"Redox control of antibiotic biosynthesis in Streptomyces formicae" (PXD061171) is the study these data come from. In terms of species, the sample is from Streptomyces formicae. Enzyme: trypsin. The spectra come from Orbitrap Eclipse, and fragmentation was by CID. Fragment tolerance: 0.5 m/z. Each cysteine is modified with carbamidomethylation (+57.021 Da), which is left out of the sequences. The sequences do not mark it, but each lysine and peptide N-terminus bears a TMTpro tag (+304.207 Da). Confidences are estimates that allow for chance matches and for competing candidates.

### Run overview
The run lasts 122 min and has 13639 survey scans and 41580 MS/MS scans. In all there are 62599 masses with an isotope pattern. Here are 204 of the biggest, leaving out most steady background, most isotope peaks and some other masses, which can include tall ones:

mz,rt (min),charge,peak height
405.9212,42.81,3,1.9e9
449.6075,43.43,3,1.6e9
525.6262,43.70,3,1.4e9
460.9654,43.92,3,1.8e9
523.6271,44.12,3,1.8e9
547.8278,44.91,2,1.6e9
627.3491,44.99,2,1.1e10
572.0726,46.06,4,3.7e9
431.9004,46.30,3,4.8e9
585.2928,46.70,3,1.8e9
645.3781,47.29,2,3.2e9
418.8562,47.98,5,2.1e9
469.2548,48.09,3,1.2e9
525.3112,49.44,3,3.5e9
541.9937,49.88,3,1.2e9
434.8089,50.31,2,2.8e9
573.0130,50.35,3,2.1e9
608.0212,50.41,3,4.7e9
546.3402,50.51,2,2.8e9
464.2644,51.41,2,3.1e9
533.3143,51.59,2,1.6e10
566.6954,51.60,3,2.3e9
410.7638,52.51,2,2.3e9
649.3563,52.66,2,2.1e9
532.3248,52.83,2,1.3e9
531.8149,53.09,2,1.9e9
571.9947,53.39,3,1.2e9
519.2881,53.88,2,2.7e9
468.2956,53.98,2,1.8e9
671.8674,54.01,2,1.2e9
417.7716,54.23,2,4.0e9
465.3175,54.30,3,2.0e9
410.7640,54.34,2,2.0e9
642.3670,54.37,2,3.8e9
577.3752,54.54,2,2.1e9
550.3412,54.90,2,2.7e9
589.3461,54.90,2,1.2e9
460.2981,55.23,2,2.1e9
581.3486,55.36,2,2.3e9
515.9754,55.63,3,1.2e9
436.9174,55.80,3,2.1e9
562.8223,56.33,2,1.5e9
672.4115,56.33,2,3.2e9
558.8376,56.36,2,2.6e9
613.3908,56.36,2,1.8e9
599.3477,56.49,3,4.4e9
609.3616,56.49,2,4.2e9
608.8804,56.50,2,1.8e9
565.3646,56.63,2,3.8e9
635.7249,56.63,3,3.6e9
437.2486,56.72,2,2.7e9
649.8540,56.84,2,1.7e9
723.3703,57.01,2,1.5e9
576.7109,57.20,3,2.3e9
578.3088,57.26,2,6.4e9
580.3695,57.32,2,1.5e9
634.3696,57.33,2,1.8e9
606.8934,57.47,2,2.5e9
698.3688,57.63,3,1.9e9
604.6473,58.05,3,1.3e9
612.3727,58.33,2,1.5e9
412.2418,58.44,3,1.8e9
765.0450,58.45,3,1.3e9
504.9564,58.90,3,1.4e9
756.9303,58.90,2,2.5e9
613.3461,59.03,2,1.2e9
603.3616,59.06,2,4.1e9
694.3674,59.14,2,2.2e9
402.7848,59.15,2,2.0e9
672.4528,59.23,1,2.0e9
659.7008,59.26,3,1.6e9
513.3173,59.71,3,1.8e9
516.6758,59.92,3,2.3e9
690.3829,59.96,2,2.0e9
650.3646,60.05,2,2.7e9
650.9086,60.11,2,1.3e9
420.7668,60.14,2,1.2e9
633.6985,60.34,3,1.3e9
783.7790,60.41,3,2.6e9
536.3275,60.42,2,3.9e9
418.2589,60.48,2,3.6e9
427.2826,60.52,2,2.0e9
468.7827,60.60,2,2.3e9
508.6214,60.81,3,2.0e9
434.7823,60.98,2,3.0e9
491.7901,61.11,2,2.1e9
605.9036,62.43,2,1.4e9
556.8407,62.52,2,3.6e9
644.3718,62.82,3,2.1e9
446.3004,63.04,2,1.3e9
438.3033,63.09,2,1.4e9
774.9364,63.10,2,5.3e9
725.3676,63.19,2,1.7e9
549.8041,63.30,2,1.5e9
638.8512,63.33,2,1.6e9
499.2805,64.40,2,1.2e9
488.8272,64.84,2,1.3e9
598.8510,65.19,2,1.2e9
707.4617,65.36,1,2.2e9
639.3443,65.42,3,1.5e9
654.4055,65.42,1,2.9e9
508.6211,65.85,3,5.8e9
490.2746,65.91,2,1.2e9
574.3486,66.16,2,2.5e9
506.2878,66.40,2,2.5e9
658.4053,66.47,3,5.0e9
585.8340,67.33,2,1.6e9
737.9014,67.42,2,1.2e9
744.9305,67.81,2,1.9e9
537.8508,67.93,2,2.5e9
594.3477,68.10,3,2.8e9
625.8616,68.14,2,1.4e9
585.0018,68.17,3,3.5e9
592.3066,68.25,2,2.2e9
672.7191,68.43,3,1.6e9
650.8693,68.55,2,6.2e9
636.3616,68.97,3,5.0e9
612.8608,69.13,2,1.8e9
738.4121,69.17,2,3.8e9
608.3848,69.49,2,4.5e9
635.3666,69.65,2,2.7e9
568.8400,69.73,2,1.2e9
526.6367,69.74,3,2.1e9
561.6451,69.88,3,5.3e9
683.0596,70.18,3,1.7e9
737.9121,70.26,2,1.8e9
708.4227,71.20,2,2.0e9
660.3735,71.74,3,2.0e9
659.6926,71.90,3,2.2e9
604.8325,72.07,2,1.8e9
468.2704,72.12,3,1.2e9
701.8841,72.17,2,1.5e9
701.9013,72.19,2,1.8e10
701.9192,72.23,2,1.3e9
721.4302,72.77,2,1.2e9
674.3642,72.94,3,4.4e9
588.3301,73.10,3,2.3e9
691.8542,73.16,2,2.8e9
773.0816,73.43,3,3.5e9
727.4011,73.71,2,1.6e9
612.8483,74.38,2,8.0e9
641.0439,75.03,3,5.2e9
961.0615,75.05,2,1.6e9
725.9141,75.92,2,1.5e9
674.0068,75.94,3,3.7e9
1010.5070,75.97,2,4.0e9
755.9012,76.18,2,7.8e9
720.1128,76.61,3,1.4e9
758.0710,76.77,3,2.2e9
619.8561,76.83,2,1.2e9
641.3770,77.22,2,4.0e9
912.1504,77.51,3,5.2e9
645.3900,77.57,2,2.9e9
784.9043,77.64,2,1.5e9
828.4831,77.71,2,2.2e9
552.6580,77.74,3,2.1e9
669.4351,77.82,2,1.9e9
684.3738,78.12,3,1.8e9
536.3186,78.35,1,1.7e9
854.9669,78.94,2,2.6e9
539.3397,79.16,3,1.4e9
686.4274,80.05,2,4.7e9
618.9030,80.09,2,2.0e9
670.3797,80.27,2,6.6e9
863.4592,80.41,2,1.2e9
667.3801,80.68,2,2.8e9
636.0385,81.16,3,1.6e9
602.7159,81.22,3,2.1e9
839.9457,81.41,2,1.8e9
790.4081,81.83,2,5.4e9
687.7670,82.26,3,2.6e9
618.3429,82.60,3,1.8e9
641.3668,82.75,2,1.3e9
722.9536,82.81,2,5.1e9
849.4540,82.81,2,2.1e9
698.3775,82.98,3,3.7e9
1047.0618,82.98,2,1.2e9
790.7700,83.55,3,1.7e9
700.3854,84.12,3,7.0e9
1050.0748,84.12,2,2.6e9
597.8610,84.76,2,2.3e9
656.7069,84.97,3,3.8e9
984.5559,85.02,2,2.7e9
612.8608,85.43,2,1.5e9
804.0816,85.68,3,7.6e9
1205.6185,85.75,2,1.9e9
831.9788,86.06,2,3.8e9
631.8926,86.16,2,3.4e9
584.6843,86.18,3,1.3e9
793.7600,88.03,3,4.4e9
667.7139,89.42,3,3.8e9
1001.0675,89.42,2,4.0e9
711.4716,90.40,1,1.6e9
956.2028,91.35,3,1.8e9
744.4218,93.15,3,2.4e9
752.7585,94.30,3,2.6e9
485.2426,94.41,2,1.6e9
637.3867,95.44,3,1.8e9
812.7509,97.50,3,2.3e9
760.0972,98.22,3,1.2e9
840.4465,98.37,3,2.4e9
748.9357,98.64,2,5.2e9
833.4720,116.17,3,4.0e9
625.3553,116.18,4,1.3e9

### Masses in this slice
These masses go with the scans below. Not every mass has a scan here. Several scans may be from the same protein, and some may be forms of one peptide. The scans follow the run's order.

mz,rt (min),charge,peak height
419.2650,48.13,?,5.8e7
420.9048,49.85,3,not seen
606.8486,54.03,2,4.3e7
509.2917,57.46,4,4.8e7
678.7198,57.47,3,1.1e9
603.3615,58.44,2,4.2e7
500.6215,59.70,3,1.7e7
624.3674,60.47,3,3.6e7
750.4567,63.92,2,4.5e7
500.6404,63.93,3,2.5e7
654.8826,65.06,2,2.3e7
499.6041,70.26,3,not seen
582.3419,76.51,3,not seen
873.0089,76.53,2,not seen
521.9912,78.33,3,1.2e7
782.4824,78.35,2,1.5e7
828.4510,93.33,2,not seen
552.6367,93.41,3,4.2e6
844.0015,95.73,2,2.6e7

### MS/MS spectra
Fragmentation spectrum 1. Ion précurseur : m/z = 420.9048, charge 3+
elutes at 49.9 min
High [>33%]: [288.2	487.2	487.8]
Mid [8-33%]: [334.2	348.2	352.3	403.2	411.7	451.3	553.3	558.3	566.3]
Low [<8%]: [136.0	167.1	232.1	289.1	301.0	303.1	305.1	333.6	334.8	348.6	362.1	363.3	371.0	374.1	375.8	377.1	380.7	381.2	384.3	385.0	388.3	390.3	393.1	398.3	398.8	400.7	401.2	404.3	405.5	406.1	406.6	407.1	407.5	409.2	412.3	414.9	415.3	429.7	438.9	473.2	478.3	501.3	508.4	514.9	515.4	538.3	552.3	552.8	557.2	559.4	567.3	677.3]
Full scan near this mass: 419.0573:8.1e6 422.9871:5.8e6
Ions assigned: {"288.2": "y2 +LR", "403.2": "y3 +D", "566.3": "y4 +Y", "352.3": "y5^2+ +H", "380.7": "y6^2+ +G", "501.3": "b2 +PV", "558.3": "b3 +G", "348.2": "b4^2+ +H", "487.2": "b6^2+ +YD", "136.0": "Y immonium", "404.3": "y3 13C", "559.4": "b3 13C", "567.3": "y4 13C"}
Hits:
1. PVGHYDLR (99%)

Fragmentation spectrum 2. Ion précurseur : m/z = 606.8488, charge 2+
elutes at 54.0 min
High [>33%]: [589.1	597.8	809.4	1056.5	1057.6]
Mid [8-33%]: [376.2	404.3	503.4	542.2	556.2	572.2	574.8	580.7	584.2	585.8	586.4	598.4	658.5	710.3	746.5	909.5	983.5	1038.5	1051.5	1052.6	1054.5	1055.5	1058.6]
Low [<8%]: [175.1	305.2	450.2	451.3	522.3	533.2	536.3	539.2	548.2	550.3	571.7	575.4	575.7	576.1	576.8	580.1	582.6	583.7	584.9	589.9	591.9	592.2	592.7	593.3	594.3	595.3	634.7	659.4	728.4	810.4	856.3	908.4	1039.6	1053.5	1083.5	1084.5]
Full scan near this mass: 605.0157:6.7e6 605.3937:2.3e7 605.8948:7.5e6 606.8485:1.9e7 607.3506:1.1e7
Ions assigned: {"175.1": "y1 +R", "710.3": "y6", "809.4": "y7 +V", "404.3": "b1 +V", "503.4": "b2 +V", "746.5": "b5 +VGS", "909.5": "b6 +Y", "1038.5": "b7 +E", "450.2": "y3-NH3", "536.3": "y4-H2O", "594.3": "y5-NH3", "584.2": "b3-H2O", "728.4": "b5-H2O", "376.2": "a1", "597.8": "parent-H2O^2+", "810.4": "y7 13C", "1039.6": "b7 13C"}
Hits:
1. VVVGSYER (99%)

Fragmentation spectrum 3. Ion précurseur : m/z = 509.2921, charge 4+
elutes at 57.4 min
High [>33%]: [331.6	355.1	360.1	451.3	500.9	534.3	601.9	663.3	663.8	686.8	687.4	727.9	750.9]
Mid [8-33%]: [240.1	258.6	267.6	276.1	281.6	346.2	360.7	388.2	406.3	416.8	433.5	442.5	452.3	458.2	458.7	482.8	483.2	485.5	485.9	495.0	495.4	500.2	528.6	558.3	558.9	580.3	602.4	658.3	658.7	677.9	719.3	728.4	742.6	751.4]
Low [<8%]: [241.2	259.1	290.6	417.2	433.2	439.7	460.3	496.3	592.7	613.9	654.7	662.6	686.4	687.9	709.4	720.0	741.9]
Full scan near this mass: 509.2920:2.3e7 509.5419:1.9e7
Ions assigned: {"451.3": "y1 +K", "580.3": "y2 +E", "290.6": "y2^2+", "709.4": "y3 +E", "558.3": "y7^2+", "601.9": "y8^2+ +S", "658.3": "y9^2+ +L", "686.8": "y10^2+ +G", "750.9": "y11^2+ +Q", "406.3": "b1 +T", "534.3": "b2 +Q", "719.3": "b4 +QG", "460.3": "b6^2+ +LS", "613.9": "b9^2+ +LHG", "663.3": "b10^2+ +V", "727.9": "b11^2+ +E", "741.9": "y11-H2O^2+", "452.3": "y1 13C"}
Hits:
1. TQQGLSLHGVEEK (99%)

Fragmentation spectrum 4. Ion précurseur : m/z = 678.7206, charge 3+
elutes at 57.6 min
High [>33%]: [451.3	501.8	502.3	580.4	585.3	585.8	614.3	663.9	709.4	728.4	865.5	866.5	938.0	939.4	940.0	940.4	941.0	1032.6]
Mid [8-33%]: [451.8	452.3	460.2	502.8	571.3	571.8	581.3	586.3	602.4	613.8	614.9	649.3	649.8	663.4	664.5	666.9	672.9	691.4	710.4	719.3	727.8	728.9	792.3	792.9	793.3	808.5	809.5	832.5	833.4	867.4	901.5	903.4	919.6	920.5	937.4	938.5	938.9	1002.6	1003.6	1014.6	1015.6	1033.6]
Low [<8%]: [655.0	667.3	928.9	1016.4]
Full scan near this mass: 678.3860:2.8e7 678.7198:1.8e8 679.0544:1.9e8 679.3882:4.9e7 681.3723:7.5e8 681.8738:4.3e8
The same neutral mass as scan 3, at another charge and at about the same time. Shared peaks include scan 3's b6^2+, b9^2+, b10^2+, b11^2+, y1, y2 and y3.
Ions assigned: {"451.3": "y1 +K", "580.4": "y2 +E", "709.4": "y3 +E", "808.5": "y4 +V", "865.5": "y5 +G", "1002.6": "y6 +H", "501.8": "y6^2+", "832.5": "b5", "919.6": "b6 +S", "460.2": "b6^2+", "1032.6": "b7 +L", "585.8": "b8^2+ +H", "614.3": "b9^2+ +G", "663.4": "b10^2+ +V", "728.4": "b11^2+ +E", "901.5": "b6-H2O", "1014.6": "b7-H2O", "691.4": "y3-H2O or a4", "672.9": "parent-H2O^3+", "581.3": "y2 13C", "710.4": "y3 13C", "809.5": "y4 13C", "833.4": "b5 13C", "920.5": "b6 13C", "1033.6": "b7 13C"}
Hits:
1. TQQGLSLHGVEEK (99%)

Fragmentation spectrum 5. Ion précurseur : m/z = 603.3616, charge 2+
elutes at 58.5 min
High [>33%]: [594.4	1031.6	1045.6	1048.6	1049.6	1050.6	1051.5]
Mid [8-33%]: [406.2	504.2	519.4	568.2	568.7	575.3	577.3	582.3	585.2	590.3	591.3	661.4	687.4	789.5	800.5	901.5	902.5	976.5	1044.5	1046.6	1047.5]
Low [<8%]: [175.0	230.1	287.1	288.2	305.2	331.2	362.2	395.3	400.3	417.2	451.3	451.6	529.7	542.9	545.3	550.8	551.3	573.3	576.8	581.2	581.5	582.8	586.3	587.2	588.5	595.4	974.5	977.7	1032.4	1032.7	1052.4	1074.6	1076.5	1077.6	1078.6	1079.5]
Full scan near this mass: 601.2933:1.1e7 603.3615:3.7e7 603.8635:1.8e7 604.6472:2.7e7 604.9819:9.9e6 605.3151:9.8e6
Ions assigned: {"175.0": "y1 +R", "417.2": "y3 +LE", "545.3": "y4 +Q", "687.4": "y6 +AA", "800.5": "y7 +L", "406.2": "b1 +T", "519.4": "b2 +L", "590.3": "b3 +A", "661.4": "b4 +A", "789.5": "b5 +Q", "902.5": "b6 +L", "1031.6": "b7 +E", "287.1": "y2-NH3", "400.3": "y3-NH3", "594.4": "parent-H2O^2+", "591.3": "b3 13C"}
Hits:
1. TLAAQLER (99%)

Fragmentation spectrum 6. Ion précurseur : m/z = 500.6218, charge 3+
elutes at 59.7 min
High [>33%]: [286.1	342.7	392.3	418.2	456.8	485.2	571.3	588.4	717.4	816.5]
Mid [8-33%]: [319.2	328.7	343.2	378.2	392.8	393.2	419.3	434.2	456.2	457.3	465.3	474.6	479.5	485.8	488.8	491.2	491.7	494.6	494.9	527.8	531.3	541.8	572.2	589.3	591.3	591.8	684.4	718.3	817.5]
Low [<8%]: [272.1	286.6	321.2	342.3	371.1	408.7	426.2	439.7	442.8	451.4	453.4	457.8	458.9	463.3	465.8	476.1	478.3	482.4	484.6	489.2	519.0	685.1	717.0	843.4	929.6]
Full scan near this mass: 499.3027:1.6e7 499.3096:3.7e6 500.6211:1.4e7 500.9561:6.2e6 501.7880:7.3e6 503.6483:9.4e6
Ions assigned: {"319.2": "y3 +SGR", "418.2": "y4 +V", "531.3": "y5 +I", "588.4": "y6 +G", "717.4": "y7 +E", "816.5": "y8 +V", "408.7": "y8^2+", "929.6": "y9 +I", "465.3": "y9^2+", "434.2": "b1 +E", "571.3": "b2 +H", "684.4": "b3 +I", "342.7": "b3^2+", "392.3": "b4^2+ +V", "456.8": "b5^2+ +E", "485.2": "b6^2+ +G", "541.8": "b7^2+ +I", "591.3": "b8^2+ +V", "494.6": "parent-H2O^3+", "419.3": "y4 13C", "572.2": "b2 13C", "589.3": "y6 13C", "718.3": "y7 13C", "817.5": "y8 13C"}
Hits:
1. EHIVEGIVSGR (99%)

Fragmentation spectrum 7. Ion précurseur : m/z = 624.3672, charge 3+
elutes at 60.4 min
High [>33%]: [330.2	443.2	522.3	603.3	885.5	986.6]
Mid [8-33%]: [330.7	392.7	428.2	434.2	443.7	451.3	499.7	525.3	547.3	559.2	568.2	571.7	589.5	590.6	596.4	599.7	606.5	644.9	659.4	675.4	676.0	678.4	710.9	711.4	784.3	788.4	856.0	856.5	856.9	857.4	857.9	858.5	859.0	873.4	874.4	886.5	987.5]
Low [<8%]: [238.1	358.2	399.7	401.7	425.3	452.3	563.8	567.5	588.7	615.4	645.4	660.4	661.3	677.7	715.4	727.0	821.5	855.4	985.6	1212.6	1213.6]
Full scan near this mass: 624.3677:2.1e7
Ions assigned: {"451.3": "y1 +K", "522.3": "y2 +A", "659.4": "y3 +H", "330.2": "y3^2+", "788.4": "y4 +E", "885.5": "y5 +P", "443.2": "y5^2+", "499.7": "y6^2+ +L", "434.2": "b1 +E", "547.3": "b2 +L", "715.4": "b4 +PA", "358.2": "b4^2+", "401.7": "b5^2+ +S", "873.4": "b6 +A", "986.6": "b7 +L", "1212.6": "b9 +PE", "675.4": "b10^2+ +H", "855.4": "b6-H2O", "428.2": "b6-H2O^2+", "452.3": "y1 13C", "660.4": "y3 13C", "874.4": "b6 13C", "886.5": "y5 13C", "987.5": "b7 13C", "1213.6": "b9 13C"}
Hits:
1. ELPASALPEHAK (99%)

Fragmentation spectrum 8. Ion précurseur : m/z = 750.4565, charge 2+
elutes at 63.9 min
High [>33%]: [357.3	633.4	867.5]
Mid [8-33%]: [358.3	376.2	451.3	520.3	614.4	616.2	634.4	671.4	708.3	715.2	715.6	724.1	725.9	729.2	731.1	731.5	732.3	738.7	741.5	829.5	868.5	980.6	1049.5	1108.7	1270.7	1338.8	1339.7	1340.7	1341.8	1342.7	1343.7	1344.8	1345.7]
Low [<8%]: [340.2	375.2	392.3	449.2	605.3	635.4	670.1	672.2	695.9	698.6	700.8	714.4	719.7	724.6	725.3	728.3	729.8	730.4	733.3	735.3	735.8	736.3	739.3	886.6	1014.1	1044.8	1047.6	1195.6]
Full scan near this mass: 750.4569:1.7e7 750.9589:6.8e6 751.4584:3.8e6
Ions assigned: {"451.3": "y1 +K", "614.4": "y2 +Y", "671.4": "y3 +G", "867.5": "y5 +PV", "980.6": "y6 +L", "1108.7": "y8 +GA", "392.3": "b1 +S", "449.2": "b2 +G", "520.3": "b3 +A", "633.4": "b4 +L", "730.4": "b5 +P", "829.5": "b6 +V", "886.6": "b7 +G", "1049.5": "b8 +Y", "741.5": "parent-H2O^2+", "634.4": "b4 13C"}
Hits:
1. SGALPVGYK (99%)

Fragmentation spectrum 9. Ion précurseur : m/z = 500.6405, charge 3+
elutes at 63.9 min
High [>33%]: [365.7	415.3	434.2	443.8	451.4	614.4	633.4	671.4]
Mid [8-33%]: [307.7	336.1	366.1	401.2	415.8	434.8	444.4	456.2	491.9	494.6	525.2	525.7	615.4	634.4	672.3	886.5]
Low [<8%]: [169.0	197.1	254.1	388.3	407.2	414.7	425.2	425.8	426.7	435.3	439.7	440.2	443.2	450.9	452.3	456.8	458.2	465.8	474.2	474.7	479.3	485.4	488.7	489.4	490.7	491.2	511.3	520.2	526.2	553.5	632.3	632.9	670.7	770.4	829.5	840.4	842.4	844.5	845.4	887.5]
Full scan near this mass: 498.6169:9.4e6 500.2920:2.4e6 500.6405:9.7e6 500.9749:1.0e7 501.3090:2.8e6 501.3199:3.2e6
The same neutral mass as scan 8, in a different charge state and at about the same time. The peaks in common include that scan's b3, b4, b6, b7, y1, y2 and y3.
Ions assigned: {"451.4": "y1 +K", "614.4": "y2 +Y", "307.7": "y2^2+", "671.4": "y3 +G", "336.1": "y3^2+", "770.4": "y4 +V", "434.2": "y5^2+ +P", "520.2": "b3 +SGA", "633.4": "b4 +L", "365.7": "b5^2+ +P", "829.5": "b6 +V", "415.3": "b6^2+", "886.5": "b7 +G", "443.8": "b7^2+", "525.2": "b8^2+ +Y", "494.6": "parent-H2O^3+", "452.3": "y1 13C", "634.4": "b4 13C", "672.3": "y3 13C", "887.5": "b7 13C"}
Hits:
1. SGALPVGYK (99%)

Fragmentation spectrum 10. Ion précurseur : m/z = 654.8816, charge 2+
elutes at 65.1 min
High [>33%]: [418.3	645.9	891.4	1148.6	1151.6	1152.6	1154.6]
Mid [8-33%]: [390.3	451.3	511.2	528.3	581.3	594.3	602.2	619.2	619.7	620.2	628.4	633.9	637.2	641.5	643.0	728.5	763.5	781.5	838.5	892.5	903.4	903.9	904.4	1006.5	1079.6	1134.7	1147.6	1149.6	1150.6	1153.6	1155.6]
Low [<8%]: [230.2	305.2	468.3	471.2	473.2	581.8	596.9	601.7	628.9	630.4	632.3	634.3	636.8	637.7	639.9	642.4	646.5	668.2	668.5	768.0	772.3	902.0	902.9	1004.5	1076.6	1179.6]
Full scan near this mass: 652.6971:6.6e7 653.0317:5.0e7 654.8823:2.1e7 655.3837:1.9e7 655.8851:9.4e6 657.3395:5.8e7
Ions assigned: {"471.2": "y5", "528.3": "y6 +G", "641.5": "y7 +I", "728.5": "y8 +S", "891.4": "y9 +Y", "418.3": "b1 +L", "581.3": "b2 +Y", "668.5": "b3 +S", "781.5": "b4 +I", "838.5": "b5 +G", "1006.5": "b7 +PA", "1134.7": "b9 +GA", "511.2": "y6-NH3", "763.5": "b4-H2O", "390.3": "a1", "645.9": "parent-H2O^2+", "642.4": "y7 13C", "892.5": "y9 13C"}
Hits:
1. LYSIGPAGAR (99%)

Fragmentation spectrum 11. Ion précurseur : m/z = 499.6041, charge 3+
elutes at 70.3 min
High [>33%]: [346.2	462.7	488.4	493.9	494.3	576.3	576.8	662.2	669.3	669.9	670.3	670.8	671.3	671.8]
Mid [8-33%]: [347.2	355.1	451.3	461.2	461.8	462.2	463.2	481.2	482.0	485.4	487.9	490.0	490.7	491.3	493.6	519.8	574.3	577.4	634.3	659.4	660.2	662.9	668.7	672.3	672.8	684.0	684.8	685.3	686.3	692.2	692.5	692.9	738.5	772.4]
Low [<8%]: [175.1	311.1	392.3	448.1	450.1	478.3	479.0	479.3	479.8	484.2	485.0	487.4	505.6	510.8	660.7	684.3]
Ions assigned: nothing assigned
Hits: unidentified

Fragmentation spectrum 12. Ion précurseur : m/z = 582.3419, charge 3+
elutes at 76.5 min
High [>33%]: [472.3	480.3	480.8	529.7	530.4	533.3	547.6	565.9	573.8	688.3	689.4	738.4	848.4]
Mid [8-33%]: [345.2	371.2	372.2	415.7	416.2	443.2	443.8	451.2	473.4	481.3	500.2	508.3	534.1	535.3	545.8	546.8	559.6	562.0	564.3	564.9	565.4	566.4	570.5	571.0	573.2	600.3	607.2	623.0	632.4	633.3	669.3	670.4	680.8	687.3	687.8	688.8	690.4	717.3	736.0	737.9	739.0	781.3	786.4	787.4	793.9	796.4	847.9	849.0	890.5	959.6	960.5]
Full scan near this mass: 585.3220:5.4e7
Ions assigned: {"371.2": "y3 +PVR", "472.3": "y4 +T", "600.3": "y5 +Q", "687.3": "y6 +S", "786.4": "y7 +V", "717.3": "b4", "959.6": "b6 +LE", "480.3": "b6^2+", "529.7": "b7^2+ +V", "573.8": "b8^2+ +S", "688.3": "b10^2+ +QT", "473.4": "y4 13C", "960.5": "b6 13C"}
Hits:
1. IAVELEVSQTPVR (90%)

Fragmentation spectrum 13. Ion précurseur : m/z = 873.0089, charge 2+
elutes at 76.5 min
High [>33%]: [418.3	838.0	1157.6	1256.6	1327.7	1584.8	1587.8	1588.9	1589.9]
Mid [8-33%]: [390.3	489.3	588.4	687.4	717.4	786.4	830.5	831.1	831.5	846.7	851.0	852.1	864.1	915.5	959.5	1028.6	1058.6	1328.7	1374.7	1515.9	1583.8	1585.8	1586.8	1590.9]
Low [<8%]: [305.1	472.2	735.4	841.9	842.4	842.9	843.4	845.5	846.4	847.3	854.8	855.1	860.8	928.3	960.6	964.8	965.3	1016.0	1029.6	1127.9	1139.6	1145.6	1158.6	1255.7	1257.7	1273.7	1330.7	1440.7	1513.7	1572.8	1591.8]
Same neutral mass as scan 12, in a different charge state and at about the same time. Recurring here: that scan's b4, b6, y4, y6 and y7.
Ions assigned: {"472.2": "y4", "687.4": "y6 +SQ", "786.4": "y7 +V", "915.5": "y8 +E", "1028.6": "y9 +L", "1157.6": "y10 +E", "1256.6": "y11 +V", "1327.7": "y12 +A", "418.3": "b1 +I", "489.3": "b2 +A", "588.4": "b3 +V", "717.4": "b4 +E", "830.5": "b5 +L", "959.5": "b6 +E", "1058.6": "b7 +V", "1145.6": "b8 +S", "1273.7": "b9 +Q", "1374.7": "b10 +T", "1139.6": "y10-H2O", "1255.7": "b9-H2O", "390.3": "a1", "864.1": "parent-H2O^2+", "960.6": "b6 13C", "1029.6": "y9 13C", "1158.6": "y10 13C", "1257.7": "y11 13C", "1328.7": "y12 13C"}
Hits:
1. IAVELEVSQTPVR (99%)

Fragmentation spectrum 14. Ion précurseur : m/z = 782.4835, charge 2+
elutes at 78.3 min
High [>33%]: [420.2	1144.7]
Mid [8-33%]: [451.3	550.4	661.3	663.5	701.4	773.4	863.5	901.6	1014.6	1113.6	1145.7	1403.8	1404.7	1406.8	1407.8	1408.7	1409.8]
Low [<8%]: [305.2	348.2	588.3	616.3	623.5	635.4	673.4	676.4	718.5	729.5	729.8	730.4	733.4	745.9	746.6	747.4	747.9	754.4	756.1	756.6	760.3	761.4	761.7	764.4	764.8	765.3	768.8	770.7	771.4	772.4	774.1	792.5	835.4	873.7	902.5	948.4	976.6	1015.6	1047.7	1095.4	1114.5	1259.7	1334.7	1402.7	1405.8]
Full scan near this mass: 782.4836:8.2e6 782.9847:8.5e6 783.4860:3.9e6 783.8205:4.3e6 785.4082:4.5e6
Ions assigned: {"451.3": "y1 +K", "550.4": "y2 +V", "663.5": "y3 +L", "792.5": "y4 +E", "863.5": "y5 +A", "976.6": "y6 +I", "1047.7": "y7 +A", "1144.7": "y8 +P", "420.2": "b1 +D", "588.3": "b3 +PA", "701.4": "b4 +I", "772.4": "b5 +A", "901.6": "b6 +E", "1014.6": "b7 +L", "1113.6": "b8 +V", "754.4": "b5-H2O", "673.4": "a4", "773.4": "parent-H2O^2+", "902.5": "b6 13C", "1015.6": "b7 13C", "1114.5": "b8 13C", "1145.7": "y8 13C"}
Hits:
1. DPAIAELVK (99%)

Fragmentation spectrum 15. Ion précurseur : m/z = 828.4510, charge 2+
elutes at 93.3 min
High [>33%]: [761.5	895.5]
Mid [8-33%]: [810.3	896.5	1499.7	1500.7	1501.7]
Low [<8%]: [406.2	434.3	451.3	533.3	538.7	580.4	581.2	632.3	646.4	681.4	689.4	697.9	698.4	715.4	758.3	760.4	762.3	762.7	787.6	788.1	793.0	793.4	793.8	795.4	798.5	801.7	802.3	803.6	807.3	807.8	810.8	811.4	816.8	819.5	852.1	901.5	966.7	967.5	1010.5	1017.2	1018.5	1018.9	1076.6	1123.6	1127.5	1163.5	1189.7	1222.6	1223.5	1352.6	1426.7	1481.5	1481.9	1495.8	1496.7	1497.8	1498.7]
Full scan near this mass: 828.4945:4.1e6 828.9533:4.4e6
Ions assigned: {"580.4": "y4", "895.5": "y7 +PFA", "1010.5": "y8 +D", "1123.6": "y9 +L", "1222.6": "y10 +V", "434.3": "b1 +E", "533.3": "b2 +V", "646.4": "b3 +L", "761.5": "b4 +D", "1076.6": "b7 +PFA", "1189.7": "b8 +L", "1481.9": "b10 +YE", "406.2": "a1", "819.5": "parent-H2O^2+", "896.5": "y7 13C", "1223.5": "y10 13C"}
Hits:
1. EVLDPFALYER (99%)

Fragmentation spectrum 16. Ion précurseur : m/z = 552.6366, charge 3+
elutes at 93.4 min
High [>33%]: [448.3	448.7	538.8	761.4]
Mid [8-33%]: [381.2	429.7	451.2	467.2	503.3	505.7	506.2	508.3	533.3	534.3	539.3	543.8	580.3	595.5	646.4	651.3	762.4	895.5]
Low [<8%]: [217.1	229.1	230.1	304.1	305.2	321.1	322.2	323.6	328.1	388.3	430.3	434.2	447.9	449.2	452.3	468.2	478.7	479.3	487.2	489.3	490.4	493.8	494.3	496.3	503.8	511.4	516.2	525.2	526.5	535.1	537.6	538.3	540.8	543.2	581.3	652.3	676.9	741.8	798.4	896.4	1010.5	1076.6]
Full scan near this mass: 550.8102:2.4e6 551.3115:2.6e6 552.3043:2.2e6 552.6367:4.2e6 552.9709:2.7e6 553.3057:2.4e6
The same neutral mass as scan 15, at another charge and at about the same time. The peaks in common include that scan's b1, b2, b3, b4, b7, y4, y7 and y8.
Ions assigned: {"304.1": "y2 +ER", "467.2": "y3 +Y", "580.3": "y4 +L", "651.3": "y5 +A", "798.4": "y6 +F", "895.5": "y7 +P", "448.3": "y7^2+", "1010.5": "y8 +D", "505.7": "y8^2+", "434.2": "b1 +E", "533.3": "b2 +V", "646.4": "b3 +L", "761.4": "b4 +D", "381.2": "b4^2+", "429.7": "b5^2+ +P", "503.3": "b6^2+ +F", "1076.6": "b7 +A", "538.8": "b7^2+", "595.5": "b8^2+ +L", "676.9": "b9^2+ +Y", "468.2": "y3 13C", "581.3": "y4 13C", "652.3": "y5 13C", "762.4": "b4 13C", "896.4": "y7 13C"}
Hits:
1. EVLDPFALYER (99%)

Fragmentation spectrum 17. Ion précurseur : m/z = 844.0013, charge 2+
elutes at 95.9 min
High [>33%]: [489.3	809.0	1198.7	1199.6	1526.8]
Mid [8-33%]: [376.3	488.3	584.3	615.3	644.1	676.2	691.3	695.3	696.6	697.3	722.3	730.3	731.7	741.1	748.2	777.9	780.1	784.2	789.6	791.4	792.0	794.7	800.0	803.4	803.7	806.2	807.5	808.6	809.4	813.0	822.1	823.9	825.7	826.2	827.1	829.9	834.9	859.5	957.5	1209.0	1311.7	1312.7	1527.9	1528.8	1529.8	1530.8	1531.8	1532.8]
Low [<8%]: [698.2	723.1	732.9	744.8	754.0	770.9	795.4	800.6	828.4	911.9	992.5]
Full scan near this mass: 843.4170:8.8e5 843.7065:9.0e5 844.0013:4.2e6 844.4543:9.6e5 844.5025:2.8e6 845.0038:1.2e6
Ions assigned: nothing assigned
Hits: no confident match

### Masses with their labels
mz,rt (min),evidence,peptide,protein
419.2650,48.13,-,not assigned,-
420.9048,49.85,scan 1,PVGHYDLR,2-oxoadipate dioxygenase/decarboxylase (A0A291QME2)
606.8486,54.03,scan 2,VVVGSYER,Transcriptional Regulator BldD (A0A291Q3F1)
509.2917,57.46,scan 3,TQQGLSLHGVEEK,Transcriptional Regulator BldD (A0A291Q3F1)
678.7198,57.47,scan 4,TQQGLSLHGVEEK,Transcriptional Regulator BldD (A0A291Q3F1)
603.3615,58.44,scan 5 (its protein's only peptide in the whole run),TLAAQLER,ANTAR domain-containing protein (A0A291QCM3) (rests on one peptide)
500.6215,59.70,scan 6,EHIVEGIVSGR,"Transcriptional regulator, GntR family (A0A291Q6R4)"
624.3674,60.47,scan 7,ELPASALPEHAK,Uncharacterized protein (A0A291Q353)
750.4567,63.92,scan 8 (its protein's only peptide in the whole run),SGALPVGYK,"Transcriptional regulator, GntR family (A0A291Q4H2) (rests on one peptide)"
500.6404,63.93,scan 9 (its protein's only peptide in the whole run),SGALPVGYK,"Transcriptional regulator, GntR family (A0A291Q4H2) (rests on one peptide)"
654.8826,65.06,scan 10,LYSIGPAGAR,Uncharacterized protein (A0A291Q353)
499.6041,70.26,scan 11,not assigned,-
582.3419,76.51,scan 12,IAVELEVSQTPVR,"Transcriptional regulator, GntR family (A0A291Q6R4)"
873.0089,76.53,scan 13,IAVELEVSQTPVR,"Transcriptional regulator, GntR family (A0A291Q6R4)"
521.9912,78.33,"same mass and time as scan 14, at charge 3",DPAIAELVK,"Transcriptional regulator, GntR family (A0A291Q6R4)"
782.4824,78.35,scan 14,DPAIAELVK,"Transcriptional regulator, GntR family (A0A291Q6R4)"
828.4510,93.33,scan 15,EVLDPFALYER,2-oxoadipate dioxygenase/decarboxylase (A0A291QME2)
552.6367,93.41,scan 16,EVLDPFALYER,2-oxoadipate dioxygenase/decarboxylase (A0A291QME2)
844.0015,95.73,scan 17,not assigned,-

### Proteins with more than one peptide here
- Scans 1, 15 and 16: 2 peptides of 2-oxoadipate dioxygenase/decarboxylase (KY5_7873c, A0A291QME2). These scans cover residues 87-94 and 408-418 of its 444 residues.
- Scans 2, 3 and 4: 2 peptides of Transcriptional Regulator BldD (KY5_1272, A0A291Q3F1). These scans cover residues 26-38 and 46-53 of its 174 residues.
- Scans 6, 12, 13 and 14: 3 peptides of Transcriptional regulator, GntR family (KY5_2167, A0A291Q6R4). These scans cover residues 15-25, 37-49 and 189-197 of its 207 residues.
- Scans 7 and 10: 2 peptides of Uncharacterized protein (KY5_1143c, A0A291Q353). These scans cover residues 9-18 and 1247-1258 of its 1538 residues.